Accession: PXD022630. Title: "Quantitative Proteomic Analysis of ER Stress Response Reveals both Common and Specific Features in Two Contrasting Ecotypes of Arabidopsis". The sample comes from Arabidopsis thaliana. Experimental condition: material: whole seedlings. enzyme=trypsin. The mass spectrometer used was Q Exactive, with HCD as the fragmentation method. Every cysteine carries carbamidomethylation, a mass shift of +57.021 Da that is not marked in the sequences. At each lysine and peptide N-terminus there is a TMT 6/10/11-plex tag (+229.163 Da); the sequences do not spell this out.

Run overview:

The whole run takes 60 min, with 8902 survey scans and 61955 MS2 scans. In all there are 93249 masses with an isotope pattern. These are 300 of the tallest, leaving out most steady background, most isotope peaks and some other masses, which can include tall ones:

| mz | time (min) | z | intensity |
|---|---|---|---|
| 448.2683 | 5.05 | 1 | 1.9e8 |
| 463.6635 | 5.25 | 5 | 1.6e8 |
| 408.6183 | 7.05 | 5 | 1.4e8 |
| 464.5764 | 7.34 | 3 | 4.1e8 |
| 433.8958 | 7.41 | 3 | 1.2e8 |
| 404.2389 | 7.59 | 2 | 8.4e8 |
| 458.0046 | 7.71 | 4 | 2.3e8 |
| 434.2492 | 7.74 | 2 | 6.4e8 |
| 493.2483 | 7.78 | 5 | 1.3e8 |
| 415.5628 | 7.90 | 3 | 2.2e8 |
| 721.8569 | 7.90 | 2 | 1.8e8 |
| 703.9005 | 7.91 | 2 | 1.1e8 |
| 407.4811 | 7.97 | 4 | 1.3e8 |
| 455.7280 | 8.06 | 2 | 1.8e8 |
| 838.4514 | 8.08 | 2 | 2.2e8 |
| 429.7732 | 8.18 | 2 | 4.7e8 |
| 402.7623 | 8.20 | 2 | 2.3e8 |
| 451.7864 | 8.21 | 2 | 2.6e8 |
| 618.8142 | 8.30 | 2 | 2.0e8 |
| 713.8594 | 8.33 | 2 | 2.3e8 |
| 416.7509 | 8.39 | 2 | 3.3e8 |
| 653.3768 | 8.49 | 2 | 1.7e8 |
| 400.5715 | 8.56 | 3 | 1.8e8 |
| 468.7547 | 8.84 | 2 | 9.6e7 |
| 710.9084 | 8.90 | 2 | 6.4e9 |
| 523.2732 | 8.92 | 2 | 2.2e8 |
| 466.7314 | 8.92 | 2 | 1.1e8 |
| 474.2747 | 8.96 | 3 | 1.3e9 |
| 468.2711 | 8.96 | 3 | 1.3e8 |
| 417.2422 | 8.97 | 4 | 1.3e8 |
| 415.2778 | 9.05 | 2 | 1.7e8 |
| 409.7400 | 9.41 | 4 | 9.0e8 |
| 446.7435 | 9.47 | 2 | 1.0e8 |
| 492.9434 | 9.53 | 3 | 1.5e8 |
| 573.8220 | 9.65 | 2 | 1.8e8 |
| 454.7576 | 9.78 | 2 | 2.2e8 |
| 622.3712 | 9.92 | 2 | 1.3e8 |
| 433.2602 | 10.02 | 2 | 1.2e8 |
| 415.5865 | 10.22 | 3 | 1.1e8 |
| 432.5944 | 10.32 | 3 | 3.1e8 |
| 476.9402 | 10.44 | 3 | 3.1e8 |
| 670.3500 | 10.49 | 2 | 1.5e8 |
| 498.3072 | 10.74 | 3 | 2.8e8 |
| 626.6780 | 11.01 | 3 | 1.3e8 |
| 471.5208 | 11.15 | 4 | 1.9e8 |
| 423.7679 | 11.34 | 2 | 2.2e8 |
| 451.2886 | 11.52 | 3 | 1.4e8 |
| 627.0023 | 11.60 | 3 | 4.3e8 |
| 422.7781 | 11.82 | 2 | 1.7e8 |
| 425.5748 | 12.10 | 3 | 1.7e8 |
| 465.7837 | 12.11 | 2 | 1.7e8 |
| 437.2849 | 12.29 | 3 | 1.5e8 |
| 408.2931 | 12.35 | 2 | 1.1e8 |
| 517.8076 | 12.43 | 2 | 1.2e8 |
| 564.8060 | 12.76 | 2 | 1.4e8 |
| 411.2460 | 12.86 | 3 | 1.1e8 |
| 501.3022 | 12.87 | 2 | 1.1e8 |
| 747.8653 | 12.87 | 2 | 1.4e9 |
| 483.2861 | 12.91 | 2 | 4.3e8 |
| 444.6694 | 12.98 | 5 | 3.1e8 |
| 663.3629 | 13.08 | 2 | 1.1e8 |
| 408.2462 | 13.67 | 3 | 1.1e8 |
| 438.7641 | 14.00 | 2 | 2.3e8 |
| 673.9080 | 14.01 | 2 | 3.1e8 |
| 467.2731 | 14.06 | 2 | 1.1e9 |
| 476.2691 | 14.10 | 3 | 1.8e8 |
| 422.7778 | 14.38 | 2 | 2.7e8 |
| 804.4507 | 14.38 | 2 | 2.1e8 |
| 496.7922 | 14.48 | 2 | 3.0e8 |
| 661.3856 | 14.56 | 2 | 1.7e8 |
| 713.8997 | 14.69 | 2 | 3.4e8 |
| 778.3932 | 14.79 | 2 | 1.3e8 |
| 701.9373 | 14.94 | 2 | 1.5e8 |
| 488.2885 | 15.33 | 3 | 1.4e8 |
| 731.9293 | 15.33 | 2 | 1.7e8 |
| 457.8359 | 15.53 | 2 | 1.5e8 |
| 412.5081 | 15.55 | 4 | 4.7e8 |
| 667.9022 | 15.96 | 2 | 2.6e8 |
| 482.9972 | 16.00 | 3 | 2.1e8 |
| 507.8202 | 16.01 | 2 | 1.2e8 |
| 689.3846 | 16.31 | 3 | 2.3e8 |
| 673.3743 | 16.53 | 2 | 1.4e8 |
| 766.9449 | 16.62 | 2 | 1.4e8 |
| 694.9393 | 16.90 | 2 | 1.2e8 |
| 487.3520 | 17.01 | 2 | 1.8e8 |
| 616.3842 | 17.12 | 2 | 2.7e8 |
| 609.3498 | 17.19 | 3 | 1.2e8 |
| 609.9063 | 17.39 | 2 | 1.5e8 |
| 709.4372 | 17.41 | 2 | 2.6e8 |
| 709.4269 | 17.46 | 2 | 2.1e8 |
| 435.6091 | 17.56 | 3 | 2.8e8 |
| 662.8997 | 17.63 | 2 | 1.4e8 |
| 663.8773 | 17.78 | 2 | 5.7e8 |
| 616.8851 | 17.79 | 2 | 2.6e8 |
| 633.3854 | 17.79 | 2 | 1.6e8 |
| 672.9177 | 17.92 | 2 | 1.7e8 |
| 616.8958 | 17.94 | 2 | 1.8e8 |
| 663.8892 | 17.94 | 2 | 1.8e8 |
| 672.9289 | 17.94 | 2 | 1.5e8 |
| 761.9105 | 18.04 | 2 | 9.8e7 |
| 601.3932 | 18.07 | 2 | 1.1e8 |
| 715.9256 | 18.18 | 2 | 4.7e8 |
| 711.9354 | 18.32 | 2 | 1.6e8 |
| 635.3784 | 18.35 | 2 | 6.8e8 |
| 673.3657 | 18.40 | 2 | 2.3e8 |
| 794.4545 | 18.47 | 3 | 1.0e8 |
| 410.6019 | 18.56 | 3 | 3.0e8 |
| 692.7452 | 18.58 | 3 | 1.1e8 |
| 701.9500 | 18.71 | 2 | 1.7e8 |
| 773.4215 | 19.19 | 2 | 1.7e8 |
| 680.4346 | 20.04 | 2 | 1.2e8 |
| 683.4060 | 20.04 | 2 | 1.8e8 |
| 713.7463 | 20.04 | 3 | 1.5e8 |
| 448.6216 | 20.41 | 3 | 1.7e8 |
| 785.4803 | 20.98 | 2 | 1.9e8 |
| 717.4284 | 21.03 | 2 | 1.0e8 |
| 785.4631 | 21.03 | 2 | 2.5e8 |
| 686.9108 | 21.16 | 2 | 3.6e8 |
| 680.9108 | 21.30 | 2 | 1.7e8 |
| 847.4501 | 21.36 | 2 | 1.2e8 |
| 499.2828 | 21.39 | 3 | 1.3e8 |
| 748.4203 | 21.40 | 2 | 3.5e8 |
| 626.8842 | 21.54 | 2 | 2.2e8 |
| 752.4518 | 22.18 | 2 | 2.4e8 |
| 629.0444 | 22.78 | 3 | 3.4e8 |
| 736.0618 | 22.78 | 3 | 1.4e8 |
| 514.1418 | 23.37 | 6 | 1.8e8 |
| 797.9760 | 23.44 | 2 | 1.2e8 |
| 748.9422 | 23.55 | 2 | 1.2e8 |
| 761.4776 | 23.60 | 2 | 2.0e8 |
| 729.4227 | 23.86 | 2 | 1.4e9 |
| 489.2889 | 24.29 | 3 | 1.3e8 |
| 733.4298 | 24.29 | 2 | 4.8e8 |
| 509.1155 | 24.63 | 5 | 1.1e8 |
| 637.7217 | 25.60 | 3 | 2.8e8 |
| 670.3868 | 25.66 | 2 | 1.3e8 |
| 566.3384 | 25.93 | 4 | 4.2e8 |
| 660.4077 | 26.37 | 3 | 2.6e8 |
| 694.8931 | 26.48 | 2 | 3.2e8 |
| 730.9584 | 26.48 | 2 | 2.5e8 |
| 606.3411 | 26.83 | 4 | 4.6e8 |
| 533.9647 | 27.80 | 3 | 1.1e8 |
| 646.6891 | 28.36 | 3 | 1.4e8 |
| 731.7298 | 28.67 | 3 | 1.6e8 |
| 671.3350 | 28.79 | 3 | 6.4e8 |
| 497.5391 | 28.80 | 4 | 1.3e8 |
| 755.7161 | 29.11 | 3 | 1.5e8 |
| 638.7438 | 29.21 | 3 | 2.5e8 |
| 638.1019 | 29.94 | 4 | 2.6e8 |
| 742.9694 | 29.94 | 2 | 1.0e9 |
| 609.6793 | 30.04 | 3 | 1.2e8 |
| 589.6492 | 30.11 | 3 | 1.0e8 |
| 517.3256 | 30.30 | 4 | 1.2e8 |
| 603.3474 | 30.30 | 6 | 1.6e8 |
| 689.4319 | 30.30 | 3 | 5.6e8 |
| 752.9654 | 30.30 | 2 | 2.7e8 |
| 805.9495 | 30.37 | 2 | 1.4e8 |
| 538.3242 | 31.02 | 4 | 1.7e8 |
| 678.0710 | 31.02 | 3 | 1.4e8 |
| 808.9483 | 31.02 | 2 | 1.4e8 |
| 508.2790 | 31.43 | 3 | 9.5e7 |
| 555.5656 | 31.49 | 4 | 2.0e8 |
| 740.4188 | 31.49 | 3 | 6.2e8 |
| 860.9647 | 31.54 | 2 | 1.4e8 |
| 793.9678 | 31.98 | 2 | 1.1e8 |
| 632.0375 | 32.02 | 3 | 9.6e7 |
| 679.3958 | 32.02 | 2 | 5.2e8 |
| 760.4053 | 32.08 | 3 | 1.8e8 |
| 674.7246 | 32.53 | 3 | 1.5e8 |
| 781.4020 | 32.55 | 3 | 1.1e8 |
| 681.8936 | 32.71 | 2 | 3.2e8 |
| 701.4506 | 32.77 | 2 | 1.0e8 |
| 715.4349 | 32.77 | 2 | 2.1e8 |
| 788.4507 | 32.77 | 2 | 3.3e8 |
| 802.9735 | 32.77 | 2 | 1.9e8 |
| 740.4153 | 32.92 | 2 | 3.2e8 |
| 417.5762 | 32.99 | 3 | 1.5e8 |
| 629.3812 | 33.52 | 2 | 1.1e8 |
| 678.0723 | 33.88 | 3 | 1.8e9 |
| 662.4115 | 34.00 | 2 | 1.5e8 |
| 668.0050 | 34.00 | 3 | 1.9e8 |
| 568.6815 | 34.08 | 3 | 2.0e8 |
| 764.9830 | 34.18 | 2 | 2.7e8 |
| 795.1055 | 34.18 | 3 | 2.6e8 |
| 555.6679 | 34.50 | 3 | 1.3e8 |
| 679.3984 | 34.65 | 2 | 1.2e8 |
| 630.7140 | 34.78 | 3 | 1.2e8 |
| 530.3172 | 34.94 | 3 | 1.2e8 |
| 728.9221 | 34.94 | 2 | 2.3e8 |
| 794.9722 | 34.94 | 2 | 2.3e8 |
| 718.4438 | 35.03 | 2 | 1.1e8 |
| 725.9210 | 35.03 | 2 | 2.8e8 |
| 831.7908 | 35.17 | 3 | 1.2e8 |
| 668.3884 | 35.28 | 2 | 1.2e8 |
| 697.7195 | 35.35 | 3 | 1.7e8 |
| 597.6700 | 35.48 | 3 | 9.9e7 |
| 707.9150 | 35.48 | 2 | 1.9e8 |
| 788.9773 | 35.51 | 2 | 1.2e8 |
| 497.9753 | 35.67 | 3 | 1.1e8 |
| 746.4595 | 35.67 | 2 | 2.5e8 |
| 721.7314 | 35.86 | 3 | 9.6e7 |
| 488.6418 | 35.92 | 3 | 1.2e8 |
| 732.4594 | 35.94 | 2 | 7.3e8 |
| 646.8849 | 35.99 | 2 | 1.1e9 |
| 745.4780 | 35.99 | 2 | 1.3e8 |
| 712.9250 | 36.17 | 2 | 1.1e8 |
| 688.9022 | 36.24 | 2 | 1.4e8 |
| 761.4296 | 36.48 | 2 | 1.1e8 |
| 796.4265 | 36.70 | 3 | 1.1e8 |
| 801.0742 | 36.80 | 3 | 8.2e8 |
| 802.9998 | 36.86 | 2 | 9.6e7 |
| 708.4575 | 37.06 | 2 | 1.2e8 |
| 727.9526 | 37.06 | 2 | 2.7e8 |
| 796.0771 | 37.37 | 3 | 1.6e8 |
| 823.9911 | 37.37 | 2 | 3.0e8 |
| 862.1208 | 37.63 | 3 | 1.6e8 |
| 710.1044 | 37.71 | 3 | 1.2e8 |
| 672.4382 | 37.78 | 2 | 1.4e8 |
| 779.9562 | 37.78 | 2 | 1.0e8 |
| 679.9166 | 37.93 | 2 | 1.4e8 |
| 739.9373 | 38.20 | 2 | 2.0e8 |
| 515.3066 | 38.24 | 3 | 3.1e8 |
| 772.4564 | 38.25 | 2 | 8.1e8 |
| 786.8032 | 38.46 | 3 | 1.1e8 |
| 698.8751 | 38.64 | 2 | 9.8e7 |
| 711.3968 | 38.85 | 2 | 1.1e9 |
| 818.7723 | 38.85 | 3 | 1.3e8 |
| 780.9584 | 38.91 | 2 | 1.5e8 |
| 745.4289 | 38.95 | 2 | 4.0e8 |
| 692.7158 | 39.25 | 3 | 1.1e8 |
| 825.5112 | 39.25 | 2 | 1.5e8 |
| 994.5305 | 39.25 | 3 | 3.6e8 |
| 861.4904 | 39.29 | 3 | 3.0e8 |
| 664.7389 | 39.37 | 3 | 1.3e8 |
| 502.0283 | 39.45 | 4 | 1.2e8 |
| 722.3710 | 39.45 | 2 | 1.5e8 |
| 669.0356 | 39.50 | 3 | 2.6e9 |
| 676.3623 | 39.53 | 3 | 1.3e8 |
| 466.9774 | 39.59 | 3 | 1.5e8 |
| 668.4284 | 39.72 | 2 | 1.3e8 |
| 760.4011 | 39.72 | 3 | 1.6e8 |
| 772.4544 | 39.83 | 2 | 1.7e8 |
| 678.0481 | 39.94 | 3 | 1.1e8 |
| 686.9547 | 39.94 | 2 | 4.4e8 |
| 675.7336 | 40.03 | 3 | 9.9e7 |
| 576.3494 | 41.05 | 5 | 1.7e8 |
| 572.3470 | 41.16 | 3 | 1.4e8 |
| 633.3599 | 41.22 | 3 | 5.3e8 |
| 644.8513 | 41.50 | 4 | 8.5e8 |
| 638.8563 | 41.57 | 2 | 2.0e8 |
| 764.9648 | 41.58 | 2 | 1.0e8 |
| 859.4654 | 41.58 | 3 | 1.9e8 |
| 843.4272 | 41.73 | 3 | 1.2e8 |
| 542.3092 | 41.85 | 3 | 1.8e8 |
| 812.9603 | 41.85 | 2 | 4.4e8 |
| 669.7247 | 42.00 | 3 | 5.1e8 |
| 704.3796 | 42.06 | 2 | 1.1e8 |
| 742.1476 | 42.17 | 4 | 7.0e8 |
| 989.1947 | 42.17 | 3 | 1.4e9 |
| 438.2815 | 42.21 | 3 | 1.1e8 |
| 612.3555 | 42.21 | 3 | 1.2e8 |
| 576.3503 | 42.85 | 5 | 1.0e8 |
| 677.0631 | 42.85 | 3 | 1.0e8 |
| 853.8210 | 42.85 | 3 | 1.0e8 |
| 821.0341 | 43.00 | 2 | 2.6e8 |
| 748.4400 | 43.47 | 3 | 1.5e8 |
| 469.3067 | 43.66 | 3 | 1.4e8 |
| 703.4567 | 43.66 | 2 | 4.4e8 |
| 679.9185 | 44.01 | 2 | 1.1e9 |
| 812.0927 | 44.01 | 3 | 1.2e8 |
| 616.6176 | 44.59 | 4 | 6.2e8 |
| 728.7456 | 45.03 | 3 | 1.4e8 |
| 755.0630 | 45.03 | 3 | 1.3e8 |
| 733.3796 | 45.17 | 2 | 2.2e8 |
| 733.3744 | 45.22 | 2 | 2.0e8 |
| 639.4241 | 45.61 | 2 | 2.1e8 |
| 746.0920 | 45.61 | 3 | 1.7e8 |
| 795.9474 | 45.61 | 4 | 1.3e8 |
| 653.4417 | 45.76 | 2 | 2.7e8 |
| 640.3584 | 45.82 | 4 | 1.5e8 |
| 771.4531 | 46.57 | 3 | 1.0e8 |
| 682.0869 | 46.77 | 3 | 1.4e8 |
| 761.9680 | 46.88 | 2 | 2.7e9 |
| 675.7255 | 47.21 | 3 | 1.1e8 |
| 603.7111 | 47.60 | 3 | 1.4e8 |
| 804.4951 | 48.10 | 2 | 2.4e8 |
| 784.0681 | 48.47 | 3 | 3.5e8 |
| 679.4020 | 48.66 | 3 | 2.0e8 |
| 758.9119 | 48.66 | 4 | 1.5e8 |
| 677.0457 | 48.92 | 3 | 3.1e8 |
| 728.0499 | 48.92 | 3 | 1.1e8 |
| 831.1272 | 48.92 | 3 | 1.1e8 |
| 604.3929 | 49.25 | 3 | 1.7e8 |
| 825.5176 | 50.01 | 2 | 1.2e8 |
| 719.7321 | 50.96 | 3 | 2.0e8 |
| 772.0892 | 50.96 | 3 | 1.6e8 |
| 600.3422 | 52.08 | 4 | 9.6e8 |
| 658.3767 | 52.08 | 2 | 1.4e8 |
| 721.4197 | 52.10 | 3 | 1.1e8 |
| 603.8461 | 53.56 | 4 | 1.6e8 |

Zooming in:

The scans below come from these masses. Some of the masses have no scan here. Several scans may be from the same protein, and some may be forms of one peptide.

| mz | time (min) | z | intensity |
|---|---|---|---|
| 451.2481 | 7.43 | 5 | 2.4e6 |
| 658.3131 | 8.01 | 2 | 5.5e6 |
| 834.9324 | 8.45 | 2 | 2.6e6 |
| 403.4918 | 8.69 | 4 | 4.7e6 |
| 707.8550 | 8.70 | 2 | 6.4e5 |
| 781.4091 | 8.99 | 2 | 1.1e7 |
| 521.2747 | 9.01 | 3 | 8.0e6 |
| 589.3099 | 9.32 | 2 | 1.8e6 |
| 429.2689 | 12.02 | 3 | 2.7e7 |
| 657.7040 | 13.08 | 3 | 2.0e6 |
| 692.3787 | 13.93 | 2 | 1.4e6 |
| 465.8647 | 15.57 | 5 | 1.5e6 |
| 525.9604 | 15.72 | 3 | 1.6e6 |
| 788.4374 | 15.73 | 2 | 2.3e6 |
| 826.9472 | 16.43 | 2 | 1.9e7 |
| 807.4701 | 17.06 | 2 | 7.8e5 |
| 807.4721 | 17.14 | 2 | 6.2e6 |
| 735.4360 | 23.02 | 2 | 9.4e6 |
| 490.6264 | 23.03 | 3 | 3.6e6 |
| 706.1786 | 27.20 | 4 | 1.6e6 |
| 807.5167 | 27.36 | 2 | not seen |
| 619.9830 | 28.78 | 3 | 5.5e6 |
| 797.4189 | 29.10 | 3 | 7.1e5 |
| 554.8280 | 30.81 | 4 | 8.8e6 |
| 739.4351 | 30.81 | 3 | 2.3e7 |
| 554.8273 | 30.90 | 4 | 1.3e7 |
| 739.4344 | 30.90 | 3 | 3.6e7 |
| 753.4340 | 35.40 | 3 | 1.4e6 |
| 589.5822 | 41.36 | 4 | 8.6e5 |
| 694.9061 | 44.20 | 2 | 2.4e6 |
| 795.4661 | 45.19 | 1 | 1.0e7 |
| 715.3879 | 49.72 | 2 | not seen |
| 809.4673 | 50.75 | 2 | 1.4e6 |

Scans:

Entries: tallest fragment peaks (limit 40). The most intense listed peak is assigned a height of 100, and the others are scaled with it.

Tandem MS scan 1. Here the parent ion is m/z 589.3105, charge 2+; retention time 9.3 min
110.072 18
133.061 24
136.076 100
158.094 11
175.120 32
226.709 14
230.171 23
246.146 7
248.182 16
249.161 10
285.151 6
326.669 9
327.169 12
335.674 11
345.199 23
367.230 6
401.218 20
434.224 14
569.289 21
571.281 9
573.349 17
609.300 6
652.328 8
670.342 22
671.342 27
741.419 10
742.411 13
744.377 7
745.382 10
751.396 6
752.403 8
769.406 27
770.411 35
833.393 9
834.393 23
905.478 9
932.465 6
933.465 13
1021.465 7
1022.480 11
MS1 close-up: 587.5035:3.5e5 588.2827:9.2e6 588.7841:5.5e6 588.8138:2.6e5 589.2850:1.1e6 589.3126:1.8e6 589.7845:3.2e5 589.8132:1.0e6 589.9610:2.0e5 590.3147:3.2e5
Identified fragments: H immonium at 110.072, y1 at 133.061, Y immonium at 136.076, intact tag at 230.171, y2 at 246.146, b4-H2O 2+ at 326.669, b4 2+ at 335.674, b1 at 367.230, b3 at 569.289, b4-H2O at 652.328, b4 at 670.342, a5 at 741.419, b5-H2O at 751.396, b5 at 769.406, b6 at 932.465
Ranked matches:
1. HSDTVYIN, probability 99%
From: DEAD-box ATP-dependent RNA helicase 21 (RH21, P93008)

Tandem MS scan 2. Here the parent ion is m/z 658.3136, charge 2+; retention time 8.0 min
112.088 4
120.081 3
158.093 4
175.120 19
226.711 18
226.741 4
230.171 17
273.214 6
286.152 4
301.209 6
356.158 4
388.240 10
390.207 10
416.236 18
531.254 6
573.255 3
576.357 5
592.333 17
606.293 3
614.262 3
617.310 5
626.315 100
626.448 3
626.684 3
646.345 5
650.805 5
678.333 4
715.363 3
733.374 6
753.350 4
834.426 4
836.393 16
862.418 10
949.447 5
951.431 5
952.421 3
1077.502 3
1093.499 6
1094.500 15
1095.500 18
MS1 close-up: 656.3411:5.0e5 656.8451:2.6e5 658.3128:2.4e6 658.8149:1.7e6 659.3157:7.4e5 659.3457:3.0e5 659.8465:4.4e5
Identified fragments: R-NH3 immonium at 112.088, F immonium at 120.081, y1-NH3 at 158.093, y1 at 175.120, intact tag at 230.171, a1 at 273.214, y2-NH3 at 286.152, b1 at 301.209, a2 at 388.240, y3 at 390.207, b2 at 416.236, y5 at 606.293, p-CH4SO 2+ at 626.315, b4-CH4SO at 646.345, b5-CH4SO at 733.374, y6 at 753.350, y7-CH4SO at 836.393, b6-CH4SO at 862.418, b7-CH4SO at 949.447, y8-CH4SO at 951.431, y8-CH4SO isotope at 952.421, b8-CH4SO at 1077.502
Ranked matches:
1. ADM(ox)FSESQR, probability 90%
From: Probable ATP synthase 24 kDa subunit, mitochondrial (At2g21870, Q9SJ12)

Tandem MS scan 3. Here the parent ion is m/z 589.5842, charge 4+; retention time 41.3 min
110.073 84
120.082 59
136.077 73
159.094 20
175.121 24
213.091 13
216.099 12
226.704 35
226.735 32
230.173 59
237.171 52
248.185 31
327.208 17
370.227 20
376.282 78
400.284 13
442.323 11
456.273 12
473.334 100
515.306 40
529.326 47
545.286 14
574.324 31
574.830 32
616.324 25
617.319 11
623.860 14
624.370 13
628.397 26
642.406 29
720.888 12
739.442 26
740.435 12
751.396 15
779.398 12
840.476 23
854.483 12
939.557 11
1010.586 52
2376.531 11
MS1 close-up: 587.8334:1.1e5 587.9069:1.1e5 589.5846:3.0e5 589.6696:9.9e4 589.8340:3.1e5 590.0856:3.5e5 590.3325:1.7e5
Identified fragments: H immonium at 110.073, Y immonium at 136.077, internal-PD at 213.091, intact tag at 230.173, y2 2+ at 237.171, internal-VIN at 327.208, y1 at 376.282, b2 at 400.284, y2 at 473.334, b3 at 515.306, b9 2+ at 574.324, b9 2+ isotope at 574.830, b10 2+ at 623.860, b10 2+ isotope at 624.370, b4 at 628.397, b6 at 840.476, b7 at 939.557, b8 at 1010.586
Ranked matches:
1. GIDIPDVAHVINYDMPK, probability 99%
From: DEAD-box ATP-dependent RNA helicase 21 (RH21, P93008)

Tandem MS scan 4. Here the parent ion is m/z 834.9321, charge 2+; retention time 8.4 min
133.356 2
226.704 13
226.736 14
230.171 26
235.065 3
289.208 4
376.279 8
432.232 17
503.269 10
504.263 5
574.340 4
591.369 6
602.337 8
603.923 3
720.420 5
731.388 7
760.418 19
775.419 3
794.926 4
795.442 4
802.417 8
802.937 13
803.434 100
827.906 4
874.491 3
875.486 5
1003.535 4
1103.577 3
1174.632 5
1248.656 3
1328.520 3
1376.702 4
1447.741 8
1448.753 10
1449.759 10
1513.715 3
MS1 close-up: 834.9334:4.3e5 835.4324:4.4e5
Identified fragments: intact tag at 230.171, a1 at 289.208, y1 at 376.279, b2 at 432.232, b3 at 503.269, y3-NH3 at 574.340, y3 at 591.369, b4 at 602.337, y4 at 720.420, b5 at 731.388, b6 at 802.417, p-CH4SO 2+ at 802.937, y6-CH4SO at 874.491, y7-CH4SO at 1003.535
Ranked matches:
1. SDAVEAM(ox)ESQK, probability 90%
From: Probable ATP synthase 24 kDa subunit, mitochondrial (At2g21870, Q9SJ12)

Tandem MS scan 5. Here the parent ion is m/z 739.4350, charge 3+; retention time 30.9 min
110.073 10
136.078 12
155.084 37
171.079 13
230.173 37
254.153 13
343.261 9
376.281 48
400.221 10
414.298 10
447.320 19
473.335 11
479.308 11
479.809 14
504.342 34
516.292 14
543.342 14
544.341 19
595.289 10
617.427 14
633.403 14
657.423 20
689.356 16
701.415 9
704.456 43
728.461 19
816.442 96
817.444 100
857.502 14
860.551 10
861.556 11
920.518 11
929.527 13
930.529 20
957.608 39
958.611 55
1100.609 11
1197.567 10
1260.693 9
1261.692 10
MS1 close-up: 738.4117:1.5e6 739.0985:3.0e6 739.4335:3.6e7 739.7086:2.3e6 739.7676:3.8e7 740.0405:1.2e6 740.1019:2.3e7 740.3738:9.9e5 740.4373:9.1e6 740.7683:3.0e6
Identified fragments: intact tag at 230.173, internal-PGV at 254.153, b1 at 343.261, y1 at 376.281, b2 at 414.298, y7 2+ at 479.308, y2 at 504.342, b3 at 543.342, y3 at 617.427, b5 at 701.415, y4 at 704.456, b6 at 816.442, b6 isotope at 817.444, y6 at 860.551, b7 at 929.527, y7 at 957.608
Ranked matches:
1. LAEGTDITSAAPGVSLQK, probability 99%
From: Peroxiredoxin-2F, mitochondrial (PRXIIF, Q9M7T0)

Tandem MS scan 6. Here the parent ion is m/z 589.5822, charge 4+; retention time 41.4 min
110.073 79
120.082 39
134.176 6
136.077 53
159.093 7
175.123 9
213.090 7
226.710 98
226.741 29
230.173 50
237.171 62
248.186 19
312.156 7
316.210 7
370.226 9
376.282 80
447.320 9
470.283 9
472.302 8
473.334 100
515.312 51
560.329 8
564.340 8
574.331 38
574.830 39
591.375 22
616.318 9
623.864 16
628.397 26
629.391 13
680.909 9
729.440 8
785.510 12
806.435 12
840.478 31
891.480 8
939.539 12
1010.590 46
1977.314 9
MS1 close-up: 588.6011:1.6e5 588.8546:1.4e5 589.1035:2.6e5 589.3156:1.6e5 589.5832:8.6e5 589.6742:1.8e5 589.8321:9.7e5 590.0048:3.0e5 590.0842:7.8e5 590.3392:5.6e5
Same precursor as scan 3 and at about the same time. Shared peaks include that scan's b6, b7, b8, b9 2+, b10 2+, y1, y2 and y2 2+.
Identified fragments: H immonium at 110.073, Y immonium at 136.077, internal-PD at 213.090, intact tag at 230.173, y2 2+ at 237.171, internal-PDV at 312.156, y1 at 376.282, y2 at 473.334, b3 at 515.312, b9 2+ at 574.331, b9 2+ isotope at 574.830, b10 2+ at 623.864, b4 at 628.397, b4 isotope at 629.391, b6 at 840.478, b7 at 939.539, b8 at 1010.590
Ranked matches:
1. GIDIPDVAHVINYDMPK, probability 99%
From: DEAD-box ATP-dependent RNA helicase 21 (RH21, P93008)

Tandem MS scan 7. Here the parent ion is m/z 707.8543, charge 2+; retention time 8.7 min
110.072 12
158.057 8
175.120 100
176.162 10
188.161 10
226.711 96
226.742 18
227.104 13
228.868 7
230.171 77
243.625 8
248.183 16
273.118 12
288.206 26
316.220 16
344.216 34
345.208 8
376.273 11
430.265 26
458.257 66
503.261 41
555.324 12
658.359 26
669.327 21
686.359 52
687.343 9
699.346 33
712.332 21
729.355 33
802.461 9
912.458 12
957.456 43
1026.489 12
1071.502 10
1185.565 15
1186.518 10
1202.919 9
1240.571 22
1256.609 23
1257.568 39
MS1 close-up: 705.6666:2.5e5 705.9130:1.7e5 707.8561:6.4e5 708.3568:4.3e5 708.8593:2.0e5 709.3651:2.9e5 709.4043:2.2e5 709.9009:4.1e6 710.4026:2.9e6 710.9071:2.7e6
Identified fragments: y1 at 175.120, internal-PE at 227.104, intact tag at 230.171, y5-NH3 2+ at 243.625, y2-NH3 at 273.118, a1 at 316.220, b1 at 344.216, a2 at 430.265, b2 at 458.257, y5 at 503.261, b3 at 555.324, a4 at 658.359, b4-NH3 at 669.327, b4 at 686.359, p-NH3 2+ at 699.346, y7-NH3 at 712.332, y7 at 729.355, b6 at 912.458, y9 at 957.456, b8 at 1026.489, y10 at 1071.502, b10 at 1240.571
Ranked matches:
1. NNPMPEGGVDR, probability 99%
From: Protein MEI2-like 4 (ML4, Q9LYN7)

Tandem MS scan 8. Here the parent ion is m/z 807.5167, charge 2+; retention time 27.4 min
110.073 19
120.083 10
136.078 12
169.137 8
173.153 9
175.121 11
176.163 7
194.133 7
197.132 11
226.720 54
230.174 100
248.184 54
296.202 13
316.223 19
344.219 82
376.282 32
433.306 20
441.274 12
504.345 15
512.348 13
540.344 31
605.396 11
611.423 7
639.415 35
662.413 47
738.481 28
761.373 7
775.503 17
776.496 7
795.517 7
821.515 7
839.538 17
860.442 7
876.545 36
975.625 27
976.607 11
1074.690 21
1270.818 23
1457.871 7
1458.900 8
Identified fragments: internal-PV-CO at 169.137, internal-PV at 197.132, intact tag at 230.174, internal-PVV at 296.202, a1 at 316.223, b1 at 344.219, y1 at 376.282, y2 at 433.306, b2 at 441.274, y3 at 504.345, a3 at 512.348, b3 at 540.344, y4 at 605.396, a4 at 611.423, b4 at 639.415, y5 at 662.413, b5 at 738.481, y6 at 775.503, y6 isotope at 776.496, b6-H2O at 821.515, b6 at 839.538, y7 at 876.545, y8 at 975.625, y9 at 1074.690, y11 at 1270.818
Ranked matches:
1. NPVVVTIGTAGK, probability 99%
From: DEAD-box ATP-dependent RNA helicase 21 (RH21, P93008)

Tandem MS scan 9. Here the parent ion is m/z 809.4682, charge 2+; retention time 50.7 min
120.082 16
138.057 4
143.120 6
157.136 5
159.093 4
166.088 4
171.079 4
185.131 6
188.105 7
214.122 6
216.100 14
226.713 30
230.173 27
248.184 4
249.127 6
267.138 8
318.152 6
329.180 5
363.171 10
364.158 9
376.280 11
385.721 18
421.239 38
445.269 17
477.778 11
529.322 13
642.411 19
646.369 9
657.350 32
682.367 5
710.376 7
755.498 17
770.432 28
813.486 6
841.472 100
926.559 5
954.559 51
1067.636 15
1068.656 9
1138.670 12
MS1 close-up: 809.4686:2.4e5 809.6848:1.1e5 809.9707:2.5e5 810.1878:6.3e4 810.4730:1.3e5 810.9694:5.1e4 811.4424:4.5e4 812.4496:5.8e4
Identified fragments: F immonium at 120.082, internal-LA-CO at 157.136, y1 at 166.088, internal-LA at 185.131, internal-NT-CO at 188.105, internal-VN at 214.122, internal-NT at 216.100, intact tag at 230.173, y2-H2O at 249.127, y2 at 267.138, y3-H2O at 363.171, y3-NH3 at 364.158, b2 at 445.269, y6-H2O at 646.369, b4 at 657.350, b5 at 770.432, a6 at 813.486, b6 at 841.472, a7 at 926.559, b7 at 954.559, b8 at 1067.636, b8 isotope at 1068.656, b9 at 1138.670
Ranked matches:
1. SQPDLAILAVNTF, probability 99%
From: Beta-adaptin-like protein B (BETAB-AD, Q9SUS3) (or a close relative)

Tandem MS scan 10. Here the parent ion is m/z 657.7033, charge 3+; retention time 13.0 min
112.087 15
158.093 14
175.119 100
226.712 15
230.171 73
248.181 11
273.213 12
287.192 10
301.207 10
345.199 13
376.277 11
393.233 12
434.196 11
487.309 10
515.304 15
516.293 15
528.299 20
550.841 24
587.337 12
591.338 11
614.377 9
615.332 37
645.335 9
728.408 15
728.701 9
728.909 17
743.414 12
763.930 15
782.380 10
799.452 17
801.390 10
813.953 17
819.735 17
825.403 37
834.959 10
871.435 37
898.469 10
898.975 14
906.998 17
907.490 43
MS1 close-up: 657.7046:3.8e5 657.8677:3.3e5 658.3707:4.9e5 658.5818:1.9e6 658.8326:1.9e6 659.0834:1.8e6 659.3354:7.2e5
Identified fragments: R-NH3 immonium at 112.087, y1-NH3 at 158.093, y1 at 175.119, intact tag at 230.171, b1 at 345.199, a3 at 487.309, b3 at 515.304, y5 at 516.293, b6 2+ at 550.841, b4 at 614.377, y6 at 645.335, b9 2+ at 728.408, y11 2+ at 728.909, b5 at 743.414, b10 2+ at 763.930, b11 2+ at 799.452, y13 2+ at 813.953, b12 2+ at 834.959, y8 at 871.435, b13 2+ at 898.975
Ranked matches:
1. DGIVEKPEEAAAQR, probability 90%
From: DEAD-box ATP-dependent RNA helicase 21 (RH21, P93008)

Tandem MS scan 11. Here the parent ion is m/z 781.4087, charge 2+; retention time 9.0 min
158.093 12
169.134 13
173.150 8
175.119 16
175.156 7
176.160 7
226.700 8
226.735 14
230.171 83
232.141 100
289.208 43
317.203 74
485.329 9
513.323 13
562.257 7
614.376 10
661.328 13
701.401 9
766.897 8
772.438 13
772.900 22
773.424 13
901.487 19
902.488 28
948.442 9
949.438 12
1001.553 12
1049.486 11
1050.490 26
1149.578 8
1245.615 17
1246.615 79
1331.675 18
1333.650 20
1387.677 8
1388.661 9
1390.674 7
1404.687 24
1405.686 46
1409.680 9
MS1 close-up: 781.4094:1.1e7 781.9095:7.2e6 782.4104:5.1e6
Identified fragments: y1-NH3 at 158.093, y1 at 175.119, intact tag at 230.171, y2 at 232.141, a1 at 289.208, b1 at 317.203, a3 at 485.329, b3 at 513.323, y5 at 562.257, b4 at 614.376, y6 at 661.328, b5 at 701.401, b6 at 772.438, p-NH3 2+ at 772.900, b7 at 901.487, y9 at 948.442, y10 at 1049.486, y12 at 1245.615, b12 at 1387.677, b12 isotope at 1388.661
Ranked matches:
1. SPVTSAEVSQDGR, probability 99%
From: Serine-threonine kinase receptor-associated protein (At1g52730, Q9SSS7)

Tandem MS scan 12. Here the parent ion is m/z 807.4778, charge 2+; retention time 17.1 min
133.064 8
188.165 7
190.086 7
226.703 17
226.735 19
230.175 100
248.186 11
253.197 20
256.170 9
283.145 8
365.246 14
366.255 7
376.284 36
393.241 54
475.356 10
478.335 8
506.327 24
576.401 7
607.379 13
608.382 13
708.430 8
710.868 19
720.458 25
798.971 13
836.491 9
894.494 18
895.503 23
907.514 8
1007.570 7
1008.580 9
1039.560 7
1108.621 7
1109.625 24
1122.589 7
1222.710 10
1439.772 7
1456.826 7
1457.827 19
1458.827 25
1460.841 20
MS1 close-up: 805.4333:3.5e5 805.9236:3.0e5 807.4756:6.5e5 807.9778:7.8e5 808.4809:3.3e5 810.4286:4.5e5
Identified fragments: intact tag at 230.175, a1 at 365.246, a1 isotope at 366.255, y1 at 376.284, b1 at 393.241, y2 at 475.356, a2 at 478.335, b2 at 506.327, y3 at 576.401, b3 at 607.379, b4 at 708.430, y5 at 720.458, p-NH3 2+ at 798.971, b6 at 894.494, y8 at 1007.570, y9 at 1108.621
Ranked matches:
1. YITTADGSTVK, probability 99%
From: Serine-threonine kinase receptor-associated protein (At1g52730, Q9SSS7)

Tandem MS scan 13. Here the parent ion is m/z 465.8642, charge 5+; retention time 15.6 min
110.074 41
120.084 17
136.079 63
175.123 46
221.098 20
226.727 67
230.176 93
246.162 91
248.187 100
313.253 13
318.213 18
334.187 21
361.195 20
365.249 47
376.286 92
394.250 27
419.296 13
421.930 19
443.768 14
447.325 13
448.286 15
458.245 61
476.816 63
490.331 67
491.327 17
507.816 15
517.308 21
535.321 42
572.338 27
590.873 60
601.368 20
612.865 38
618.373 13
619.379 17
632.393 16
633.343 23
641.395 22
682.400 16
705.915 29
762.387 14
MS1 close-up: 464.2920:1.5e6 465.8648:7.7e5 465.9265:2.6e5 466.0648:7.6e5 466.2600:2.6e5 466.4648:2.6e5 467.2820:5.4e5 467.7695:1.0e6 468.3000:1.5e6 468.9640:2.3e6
Identified fragments: H immonium at 110.074, y1 at 175.123, intact tag at 230.176, y2 at 246.162, b4 3+ at 318.213, y3 at 361.195, b6 3+ at 394.250, b3 2+ at 419.296, y4 at 458.245, b4 2+ at 476.816, b6 2+ at 590.873, b7-H2O 2+ at 632.393, b7 2+ at 641.395, b8 2+ at 705.915
Ranked matches:
1. IKHDIDTETQDIPDAR, probability 99%
From: Probable ATP synthase 24 kDa subunit, mitochondrial (At2g21870, Q9SJ12)

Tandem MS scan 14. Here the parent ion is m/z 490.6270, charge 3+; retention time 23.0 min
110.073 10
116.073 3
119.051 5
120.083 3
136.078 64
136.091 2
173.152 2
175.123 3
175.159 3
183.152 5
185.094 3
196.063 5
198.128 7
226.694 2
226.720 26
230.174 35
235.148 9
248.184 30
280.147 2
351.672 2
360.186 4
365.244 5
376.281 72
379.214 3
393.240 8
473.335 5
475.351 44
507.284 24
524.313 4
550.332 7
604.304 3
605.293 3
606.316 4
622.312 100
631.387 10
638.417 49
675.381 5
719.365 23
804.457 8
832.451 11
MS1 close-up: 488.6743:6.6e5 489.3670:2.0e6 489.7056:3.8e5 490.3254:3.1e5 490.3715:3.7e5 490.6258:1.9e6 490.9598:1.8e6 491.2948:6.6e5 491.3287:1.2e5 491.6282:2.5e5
Identified fragments: Y immonium at 136.078, intact tag at 230.174, a1 at 365.244, y1 at 376.281, b1 at 393.240, y2 at 475.351, b2 at 507.284, b3-H2O at 604.304, b3 at 622.312, y3 at 638.417, b4 at 719.365, a5 at 804.457, b5 at 832.451
Ranked matches:
1. YNDPIYVK, probability 99%
From: Beta-adaptin-like protein B (BETAB-AD, Q9SUS3) (or a close relative)

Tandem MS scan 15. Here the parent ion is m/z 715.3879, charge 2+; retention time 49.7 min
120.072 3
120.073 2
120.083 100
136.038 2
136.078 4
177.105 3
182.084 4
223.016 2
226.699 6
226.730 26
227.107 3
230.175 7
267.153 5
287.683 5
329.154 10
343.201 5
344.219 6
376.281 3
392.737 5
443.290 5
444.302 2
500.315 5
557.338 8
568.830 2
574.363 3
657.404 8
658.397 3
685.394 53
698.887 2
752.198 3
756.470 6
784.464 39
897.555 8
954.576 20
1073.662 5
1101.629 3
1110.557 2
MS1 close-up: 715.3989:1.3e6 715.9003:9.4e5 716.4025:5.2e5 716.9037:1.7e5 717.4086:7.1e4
Identified fragments: F immonium at 120.083, Y immonium at 136.078, y1 at 182.084, intact tag at 230.175, y2 at 329.154, b1 at 344.219, b2 at 443.290, b3 at 500.315, b4 at 557.338, a5 at 657.404, a5 isotope at 658.397, b5 at 685.394, a6 at 756.470, b6 at 784.464, b7 at 897.555, b8 at 954.576, a9 at 1073.662, b9 at 1101.629
Ranked matches:
1. NVGGQVLGFFY, probability 90%
From: Small ribosomal subunit protein uS8my (RPS15AE, Q9M0E0)

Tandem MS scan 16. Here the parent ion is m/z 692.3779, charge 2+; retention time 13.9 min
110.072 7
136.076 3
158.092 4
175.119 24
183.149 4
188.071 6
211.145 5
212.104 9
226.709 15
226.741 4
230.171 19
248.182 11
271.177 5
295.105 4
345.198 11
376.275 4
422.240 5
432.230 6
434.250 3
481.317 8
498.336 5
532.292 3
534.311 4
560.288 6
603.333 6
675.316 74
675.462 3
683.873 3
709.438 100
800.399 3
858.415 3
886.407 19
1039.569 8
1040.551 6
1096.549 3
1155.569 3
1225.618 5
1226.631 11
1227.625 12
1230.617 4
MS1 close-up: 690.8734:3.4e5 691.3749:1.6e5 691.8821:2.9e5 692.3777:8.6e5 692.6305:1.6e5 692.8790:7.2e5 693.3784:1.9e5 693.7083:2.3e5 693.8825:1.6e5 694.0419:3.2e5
Identified fragments: y1-NH3 at 158.092, y1 at 175.119, internal-PL-CO at 183.149, internal-PL at 211.145, internal-PN at 212.104, intact tag at 230.171, y2-NH3 at 271.177, b1 at 345.198, internal-PNPL at 422.240, b2 at 432.230, y4-NH3 at 481.317, y4 at 498.336, a3 at 532.292, b3 at 560.288, b4 at 675.316, y6 at 709.438, a6 at 858.415, b6 at 886.407, b8 at 1096.549
Ranked matches:
1. DSQDPNPLIR, probability 90%
From: Beta-adaptin-like protein B (BETAB-AD, Q9SUS3) (or a close relative)

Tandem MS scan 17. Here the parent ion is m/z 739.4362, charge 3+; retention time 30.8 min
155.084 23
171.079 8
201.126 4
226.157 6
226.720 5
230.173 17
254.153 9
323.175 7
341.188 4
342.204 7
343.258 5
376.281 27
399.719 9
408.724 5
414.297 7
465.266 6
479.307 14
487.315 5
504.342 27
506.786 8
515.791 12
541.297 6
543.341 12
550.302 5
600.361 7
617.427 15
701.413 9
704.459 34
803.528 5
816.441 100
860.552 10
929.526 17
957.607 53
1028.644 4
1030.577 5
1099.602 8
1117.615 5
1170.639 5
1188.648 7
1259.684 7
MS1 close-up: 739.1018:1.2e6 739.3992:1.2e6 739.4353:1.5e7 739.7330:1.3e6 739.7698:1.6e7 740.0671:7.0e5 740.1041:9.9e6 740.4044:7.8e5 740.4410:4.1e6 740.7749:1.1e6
The same precursor as scan 5 and at about the same time. Recurring here: scan 5's b7, y1, y2, y3, y4, y6, y7 and y7 2+.
Identified fragments: internal-PG at 155.084, internal-SL at 201.126, intact tag at 230.173, internal-PGV at 254.153, internal-PGVS at 341.188, b1 at 343.258, y1 at 376.281, b2 at 414.297, y7 2+ at 479.307, y2-NH3 at 487.315, y2 at 504.342, b3 at 543.341, b4 at 600.361, y3 at 617.427, b5 at 701.413, y4 at 704.459, y5 at 803.528, b6 at 816.441, y6 at 860.552, b7 at 929.526, y7 at 957.607, y8 at 1028.644, b8 at 1030.577, b9-H2O at 1099.602, b9 at 1117.615, b10-H2O at 1170.639, b10 at 1188.648, b11 at 1259.684
Ranked matches:
1. LAEGTDITSAAPGVSLQK, probability 99%
From: Peroxiredoxin-2F, mitochondrial (PRXIIF, Q9M7T0)

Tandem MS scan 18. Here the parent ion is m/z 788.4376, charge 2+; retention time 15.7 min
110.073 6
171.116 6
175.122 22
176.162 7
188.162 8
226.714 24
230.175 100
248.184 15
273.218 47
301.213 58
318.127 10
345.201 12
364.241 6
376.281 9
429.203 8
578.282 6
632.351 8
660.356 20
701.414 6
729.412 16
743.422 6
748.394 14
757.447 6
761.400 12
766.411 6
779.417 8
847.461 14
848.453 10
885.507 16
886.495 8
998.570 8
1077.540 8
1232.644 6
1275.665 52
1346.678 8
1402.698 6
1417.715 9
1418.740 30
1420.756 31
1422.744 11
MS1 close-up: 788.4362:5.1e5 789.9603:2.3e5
Identified fragments: internal-GL at 171.116, y1 at 175.122, intact tag at 230.175, a1 at 273.218, b1 at 301.213, y2-NH3 at 318.127, internal-PTTE at 429.203, y5 at 578.282, a5 at 701.414, b5 at 729.412, y7 at 748.394, y8 at 847.461, y8 isotope at 848.453, b7 at 885.507, b7 isotope at 886.495, y12 at 1275.665
Ranked matches:
1. APTTEVGLATACR, probability 99%
From: Tocopherol cyclase, chloroplastic (VTE1, Q94FY7)

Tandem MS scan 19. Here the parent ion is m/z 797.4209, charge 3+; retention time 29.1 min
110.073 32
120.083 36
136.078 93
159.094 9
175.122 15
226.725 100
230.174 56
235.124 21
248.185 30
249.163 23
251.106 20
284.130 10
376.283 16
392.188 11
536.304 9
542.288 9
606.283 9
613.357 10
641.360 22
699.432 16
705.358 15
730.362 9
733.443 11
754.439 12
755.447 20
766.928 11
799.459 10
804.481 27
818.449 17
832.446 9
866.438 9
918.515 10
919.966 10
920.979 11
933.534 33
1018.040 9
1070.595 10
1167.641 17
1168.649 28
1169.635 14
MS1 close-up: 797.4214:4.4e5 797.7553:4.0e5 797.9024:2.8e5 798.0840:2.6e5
Identified fragments: H immonium at 110.073, F immonium at 120.083, Y immonium at 136.078, y1 at 175.122, intact tag at 230.174, internal-PH at 235.124, b3-CH4SO at 542.288, b3 at 606.283, y11 2+ at 641.360, b4 at 705.358, y6 at 733.443, b5-CH4SO at 754.439, y7 at 804.481, b5 at 818.449, y8 at 933.534, y9 at 1070.595, y10 at 1167.641
Ranked matches:
1. DM(ox)NVLYQNPHEAQLLFGR, probability 99%
From: DEAD-box ATP-dependent RNA helicase 21 (RH21, P93008)

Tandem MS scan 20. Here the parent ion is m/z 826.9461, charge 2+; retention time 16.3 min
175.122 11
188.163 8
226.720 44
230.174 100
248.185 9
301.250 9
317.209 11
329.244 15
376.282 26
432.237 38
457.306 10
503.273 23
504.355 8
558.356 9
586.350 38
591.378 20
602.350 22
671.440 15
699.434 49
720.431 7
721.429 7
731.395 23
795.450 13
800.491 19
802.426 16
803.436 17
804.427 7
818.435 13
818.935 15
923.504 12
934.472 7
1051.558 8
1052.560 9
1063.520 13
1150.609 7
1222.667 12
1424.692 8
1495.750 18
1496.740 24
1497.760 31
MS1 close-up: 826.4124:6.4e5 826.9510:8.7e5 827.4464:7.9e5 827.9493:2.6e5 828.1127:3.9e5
Compared with scan 4, the neutral mass is about 15.97 Da lighter. The peaks in common include that scan's b2, b3, b4, b5, b6, y1, y3 and y4.
Identified fragments: intact tag at 230.174, b1 at 317.209, y1 at 376.282, b2 at 432.237, b3 at 503.273, y2 at 504.355, y3 at 591.378, b4 at 602.350, y4 at 720.431, b5 at 731.395, b6 at 802.426, p-NH3 2+ at 818.435, p-NH3 2+ isotope at 818.935, y7 at 1051.558, y7 isotope at 1052.560, y8 at 1150.609
Ranked matches:
1. SDAVEAMESQK, probability 99%
From: Probable ATP synthase 24 kDa subunit, mitochondrial (At2g21870, Q9SJ12)

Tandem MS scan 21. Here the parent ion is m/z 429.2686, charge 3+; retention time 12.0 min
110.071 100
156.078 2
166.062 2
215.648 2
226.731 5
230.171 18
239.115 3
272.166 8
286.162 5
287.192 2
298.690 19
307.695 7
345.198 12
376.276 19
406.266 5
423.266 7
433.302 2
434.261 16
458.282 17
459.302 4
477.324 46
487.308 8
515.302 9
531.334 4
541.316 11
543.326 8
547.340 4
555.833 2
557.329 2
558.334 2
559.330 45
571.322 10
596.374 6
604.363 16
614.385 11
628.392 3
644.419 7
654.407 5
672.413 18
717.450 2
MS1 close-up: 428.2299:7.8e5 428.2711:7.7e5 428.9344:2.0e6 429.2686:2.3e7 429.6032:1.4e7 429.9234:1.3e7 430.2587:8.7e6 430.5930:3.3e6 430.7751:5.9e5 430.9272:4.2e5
Identified fragments: H immonium at 110.071, intact tag at 230.171, internal-HT at 239.115, y3-H2O 2+ at 298.690, y3 2+ at 307.695, b1 at 345.198, y1 at 376.276, p-H2O 3+ at 423.266, b2 at 458.282, y2 at 477.324, a3 at 531.334, b3-H2O at 541.316, b3 at 559.330, y3-H2O at 596.374, y3 at 614.385, a4 at 644.419, b4-H2O at 654.407, b4 at 672.413
Ranked matches:
1. DITIHTK, probability 90%
From: ATP-dependent Clp protease proteolytic subunit 2, mitochondrial (CLPP2, Q9FN42)

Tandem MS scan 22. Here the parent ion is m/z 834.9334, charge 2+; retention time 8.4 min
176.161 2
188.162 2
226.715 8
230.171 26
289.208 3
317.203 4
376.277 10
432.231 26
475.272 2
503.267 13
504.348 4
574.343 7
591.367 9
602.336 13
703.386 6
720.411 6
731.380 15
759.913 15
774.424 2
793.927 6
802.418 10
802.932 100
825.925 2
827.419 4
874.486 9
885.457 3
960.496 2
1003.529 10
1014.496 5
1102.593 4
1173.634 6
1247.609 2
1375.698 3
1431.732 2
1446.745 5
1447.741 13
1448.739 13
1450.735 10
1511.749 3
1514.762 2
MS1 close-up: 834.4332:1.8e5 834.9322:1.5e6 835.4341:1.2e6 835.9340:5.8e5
The same precursor as scan 4 and at about the same time. Recurring here: scan 4's b2, b3, b4, b5, b6, y1, y3 and y4.
Identified fragments: intact tag at 230.171, a1 at 289.208, b1 at 317.203, y1 at 376.277, b2 at 432.231, a3 at 475.272, b3 at 503.267, y3-NH3 at 574.343, y3 at 591.367, b4 at 602.336, y4-NH3 at 703.386, y4 at 720.411, b5 at 731.380, a6 at 774.424, b6 at 802.418, p-CH4SO 2+ at 802.932, p-H2O 2+ at 825.925, y6-CH4SO at 874.486, b7-CH4SO at 885.457, y7-CH4SO at 1003.529, b8-CH4SO at 1014.496, y8-CH4SO at 1102.593, y9-CH4SO at 1173.634
Ranked matches:
1. SDAVEAM(ox)ESQK, probability 99%
From: Probable ATP synthase 24 kDa subunit, mitochondrial (At2g21870, Q9SJ12)

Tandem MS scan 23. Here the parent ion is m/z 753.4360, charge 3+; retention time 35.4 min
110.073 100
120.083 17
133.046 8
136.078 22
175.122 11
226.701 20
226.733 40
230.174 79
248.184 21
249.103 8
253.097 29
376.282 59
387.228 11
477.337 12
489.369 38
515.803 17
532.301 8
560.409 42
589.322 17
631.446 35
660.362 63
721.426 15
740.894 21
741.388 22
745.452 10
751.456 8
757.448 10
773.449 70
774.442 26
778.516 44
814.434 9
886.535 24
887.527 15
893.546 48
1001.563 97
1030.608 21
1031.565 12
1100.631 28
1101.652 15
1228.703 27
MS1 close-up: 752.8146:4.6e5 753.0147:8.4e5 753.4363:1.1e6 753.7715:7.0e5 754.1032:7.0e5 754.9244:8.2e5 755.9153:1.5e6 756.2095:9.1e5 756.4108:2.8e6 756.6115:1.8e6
Identified fragments: H immonium at 110.073, F immonium at 120.083, intact tag at 230.174, internal-HD at 253.097, y1 at 376.282, y2 at 489.369, y7 2+ at 515.803, b3 at 532.301, y3 at 560.409, b4 at 589.322, y4 at 631.446, b5 at 660.362, b12 2+ at 740.894, b12 2+ isotope at 741.388, a6 at 745.452, b6 at 773.449, b6 isotope at 774.442, y5 at 778.516, b13 2+ at 814.434, b7 at 886.535, b7 isotope at 887.527, y6 at 893.546, b8 at 1001.563, y7 at 1030.608, b9 at 1100.631, b9 isotope at 1101.652, b10 at 1228.703
Ranked matches:
1. SQSGALLDVQHDFAALK, probability 99%
From: Threonine synthase 2, chloroplastic (TS2, Q9SSP5)

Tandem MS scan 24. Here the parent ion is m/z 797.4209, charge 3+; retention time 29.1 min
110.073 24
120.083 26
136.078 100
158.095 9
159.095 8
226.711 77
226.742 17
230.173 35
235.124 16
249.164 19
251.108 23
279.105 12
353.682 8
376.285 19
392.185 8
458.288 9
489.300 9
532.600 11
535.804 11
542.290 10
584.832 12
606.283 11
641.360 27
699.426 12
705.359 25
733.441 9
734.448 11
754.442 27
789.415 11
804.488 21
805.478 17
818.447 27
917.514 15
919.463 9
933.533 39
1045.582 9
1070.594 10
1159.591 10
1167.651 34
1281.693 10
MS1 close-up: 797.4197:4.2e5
Same precursor as scan 19 and at about the same time. The peaks in common include scan 19's b4, b5, y6, y7, y8, y9, y10 and y11 2+.
Identified fragments: H immonium at 110.073, F immonium at 120.083, Y immonium at 136.078, y1-NH3 at 158.095, intact tag at 230.173, internal-PH at 235.124, y9 2+ at 535.804, b3-CH4SO at 542.290, b3 at 606.283, y11 2+ at 641.360, b4 at 705.359, y6 at 733.441, b5-CH4SO at 754.442, y7 at 804.488, b5 at 818.447, b6-CH4SO at 917.514, y8 at 933.533, b7-CH4SO at 1045.582, y9 at 1070.594, y10 at 1167.651, y11 at 1281.693
Ranked matches:
1. DM(ox)NVLYQNPHEAQLLFGR, probability 99%
From: DEAD-box ATP-dependent RNA helicase 21 (RH21, P93008)

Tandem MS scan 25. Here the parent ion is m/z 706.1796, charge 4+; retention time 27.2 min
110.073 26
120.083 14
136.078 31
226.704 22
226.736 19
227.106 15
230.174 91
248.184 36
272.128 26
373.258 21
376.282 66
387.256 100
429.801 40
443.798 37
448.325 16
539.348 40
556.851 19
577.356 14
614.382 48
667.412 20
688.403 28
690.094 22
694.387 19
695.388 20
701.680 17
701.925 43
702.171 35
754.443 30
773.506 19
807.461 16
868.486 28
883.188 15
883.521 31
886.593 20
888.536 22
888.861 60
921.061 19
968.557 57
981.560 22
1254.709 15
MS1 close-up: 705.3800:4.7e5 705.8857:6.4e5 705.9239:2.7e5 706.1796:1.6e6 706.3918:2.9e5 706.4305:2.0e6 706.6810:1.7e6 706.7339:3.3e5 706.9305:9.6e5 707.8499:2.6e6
Identified fragments: Y immonium at 136.078, internal-PE at 227.106, intact tag at 230.174, y1 at 376.282, b3 2+ at 387.256, b4 2+ at 443.798, y2 at 539.348, b6 2+ at 556.851, b10 3+ at 614.382, y3 at 667.412, b12 3+ at 690.094, p-H2O 4+ at 701.680, p-NH3 4+ at 701.925, p-NH3 4+ isotope at 702.171, y4 at 754.443, b3 at 773.506, y5 at 868.486, b4 at 886.593, b10 2+ at 921.061, y12 2+ at 968.557
Ranked matches:
1. KGEIPELKEELNSQYK, probability 99%
From: Beta-adaptin-like protein B (BETAB-AD, Q9SUS3) (or a close relative)

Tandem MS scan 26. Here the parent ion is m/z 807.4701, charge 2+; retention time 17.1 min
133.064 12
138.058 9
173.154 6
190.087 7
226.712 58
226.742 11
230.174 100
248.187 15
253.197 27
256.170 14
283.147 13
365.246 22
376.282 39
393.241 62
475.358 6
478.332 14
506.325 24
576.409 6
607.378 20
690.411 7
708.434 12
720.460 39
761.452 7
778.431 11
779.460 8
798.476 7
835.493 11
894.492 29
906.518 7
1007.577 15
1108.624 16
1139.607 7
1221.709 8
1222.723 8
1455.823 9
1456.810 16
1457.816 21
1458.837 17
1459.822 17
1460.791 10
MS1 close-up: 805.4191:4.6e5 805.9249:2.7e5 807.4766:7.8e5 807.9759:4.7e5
Same precursor as scan 12 and at about the same time. Shared peaks include that scan's b4, b6, y1, y2, y3, y5, y8 and y9.
Identified fragments: intact tag at 230.174, a1 at 365.246, y1 at 376.282, b1 at 393.241, y2 at 475.358, a2 at 478.332, b2 at 506.325, y3 at 576.409, b3 at 607.378, b4-H2O at 690.411, b4 at 708.434, y5 at 720.460, b5-H2O at 761.452, b5 at 779.460, p-H2O 2+ at 798.476, y6 at 835.493, b6 at 894.492, y7 at 906.518, y8 at 1007.577, y9 at 1108.624, b9 at 1139.607, y10 at 1221.709, y10 isotope at 1222.723
Ranked matches:
1. YITTADGSTVK, probability 99%
From: Serine-threonine kinase receptor-associated protein (At1g52730, Q9SSS7)

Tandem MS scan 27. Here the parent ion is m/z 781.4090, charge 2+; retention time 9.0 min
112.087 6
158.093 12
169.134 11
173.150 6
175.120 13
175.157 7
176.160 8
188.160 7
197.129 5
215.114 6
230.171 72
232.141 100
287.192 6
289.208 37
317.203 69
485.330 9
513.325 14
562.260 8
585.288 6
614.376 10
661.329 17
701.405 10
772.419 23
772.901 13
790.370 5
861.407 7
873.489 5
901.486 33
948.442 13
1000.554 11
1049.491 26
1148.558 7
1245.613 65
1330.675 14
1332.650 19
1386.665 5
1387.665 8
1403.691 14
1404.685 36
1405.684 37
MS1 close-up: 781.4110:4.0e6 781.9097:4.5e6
The same precursor as scan 11 and at about the same time. Recurring here: that scan's b7, y1, y2, y5, y6, y9, y10 and y12.
Identified fragments: R-NH3 immonium at 112.087, y1-NH3 at 158.093, internal-PV-CO at 169.134, y1 at 175.120, internal-PV at 197.129, y2-NH3 at 215.114, intact tag at 230.171, y2 at 232.141, a1 at 289.208, b1 at 317.203, a3 at 485.330, b3 at 513.325, y5 at 562.260, internal-PVTSAE at 585.288, b4 at 614.376, y6 at 661.329, b5 at 701.405, p-NH3 2+ at 772.901, y7 at 790.370, y8 at 861.407, a7 at 873.489, b7 at 901.486, y9 at 948.442, b8 at 1000.554, y10 at 1049.491, y11 at 1148.558, y12 at 1245.613, b11 at 1330.675
Ranked matches:
1. SPVTSAEVSQDGR, probability 99%
From: Serine-threonine kinase receptor-associated protein (At1g52730, Q9SSS7)

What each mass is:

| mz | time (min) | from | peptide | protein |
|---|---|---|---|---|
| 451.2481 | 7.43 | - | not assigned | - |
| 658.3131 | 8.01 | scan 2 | ADM(ox)FSESQR | At2g21870 |
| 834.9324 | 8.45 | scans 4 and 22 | SDAVEAM(ox)ESQK | At2g21870 |
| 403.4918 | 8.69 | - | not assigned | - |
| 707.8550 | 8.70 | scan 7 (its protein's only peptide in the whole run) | NNPMPEGGVDR | ML4 (rests on one peptide) |
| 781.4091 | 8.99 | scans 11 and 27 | SPVTSAEVSQDGR | Serine-threonine kinase receptor-associated protein (Q9SSS7) |
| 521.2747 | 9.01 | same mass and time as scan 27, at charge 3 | SPVTSAEVSQDGR | Serine-threonine kinase receptor-associated protein (Q9SSS7) |
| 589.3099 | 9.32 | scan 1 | HSDTVYIN | RH21 |
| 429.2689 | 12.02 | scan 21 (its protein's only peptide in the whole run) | DITIHTK | CLPP2 (rests on one peptide) |
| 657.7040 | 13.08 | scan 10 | DGIVEKPEEAAAQR | RH21 |
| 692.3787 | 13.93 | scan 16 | DSQDPNPLIR | BETAB-AD (or a close relative) |
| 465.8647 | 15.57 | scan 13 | IKHDIDTETQDIPDAR | At2g21870 |
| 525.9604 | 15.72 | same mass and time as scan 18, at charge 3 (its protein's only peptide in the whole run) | APTTEVGLATACR | VTE1 (rests on one peptide) |
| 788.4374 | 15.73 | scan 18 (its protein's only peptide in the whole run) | APTTEVGLATACR | VTE1 (rests on one peptide) |
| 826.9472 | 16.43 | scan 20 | SDAVEAMESQK | At2g21870 |
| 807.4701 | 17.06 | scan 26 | YITTADGSTVK | Serine-threonine kinase receptor-associated protein (Q9SSS7) |
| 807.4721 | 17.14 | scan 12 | YITTADGSTVK | Serine-threonine kinase receptor-associated protein (Q9SSS7) |
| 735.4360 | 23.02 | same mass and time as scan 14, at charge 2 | YNDPIYVK | BETAB-AD (or a close relative) |
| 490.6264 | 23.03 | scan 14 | YNDPIYVK | BETAB-AD (or a close relative) |
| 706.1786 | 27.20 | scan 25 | KGEIPELKEELNSQYK | BETAB-AD (or a close relative) |
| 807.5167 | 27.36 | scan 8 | NPVVVTIGTAGK | RH21 |
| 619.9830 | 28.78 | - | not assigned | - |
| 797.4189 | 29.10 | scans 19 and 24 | DM(ox)NVLYQNPHEAQLLFGR | RH21 |
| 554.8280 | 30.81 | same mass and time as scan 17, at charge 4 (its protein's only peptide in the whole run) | LAEGTDITSAAPGVSLQK | PRXIIF (rests on one peptide) |
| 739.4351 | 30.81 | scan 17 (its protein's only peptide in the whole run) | LAEGTDITSAAPGVSLQK | PRXIIF (rests on one peptide) |
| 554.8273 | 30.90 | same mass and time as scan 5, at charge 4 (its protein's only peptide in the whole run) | LAEGTDITSAAPGVSLQK | PRXIIF (rests on one peptide) |
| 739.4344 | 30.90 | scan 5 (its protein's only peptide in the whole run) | LAEGTDITSAAPGVSLQK | PRXIIF (rests on one peptide) |
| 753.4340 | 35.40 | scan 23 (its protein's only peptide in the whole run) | SQSGALLDVQHDFAALK | TS2 (rests on one peptide) |
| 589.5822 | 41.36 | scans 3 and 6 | GIDIPDVAHVINYDMPK | RH21 |
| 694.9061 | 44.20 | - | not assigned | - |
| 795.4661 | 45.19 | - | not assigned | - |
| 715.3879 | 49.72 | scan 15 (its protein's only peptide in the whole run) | NVGGQVLGFFY | RPS15AE (rests on one peptide) |
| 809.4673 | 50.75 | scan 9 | SQPDLAILAVNTF | BETAB-AD (or a close relative) |

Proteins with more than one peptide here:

- Scans 1, 3, 6, 8, 10, 19 and 24: 5 peptides of DEAD-box ATP-dependent RNA helicase 21 (RH21, P93008). These scans cover residues 199-216, 246-259, 535-546, 639-655 and 726-733 of its 733 residues.
- Scans 2, 4, 13, 20 and 22: 3 peptides of Probable ATP synthase 24 kDa subunit, mitochondrial (At2g21870, Q9SJ12). These scans cover residues 94-118 and 208-218 of its 240 residues.
- Scans 9, 14, 16 and 25: 4 peptides of Beta-adaptin-like protein B (BETAB-AD, Q9SUS3). These scans cover residues 14-29, 81-93, 96-105 and 328-335 of its 894 residues. Each could also come from a close relative.
- Scans 11, 12, 26 and 27: 2 peptides of Serine-threonine kinase receptor-associated protein (At1g52730, Q9SSS7). These scans cover residues 188-211 of its 343 residues.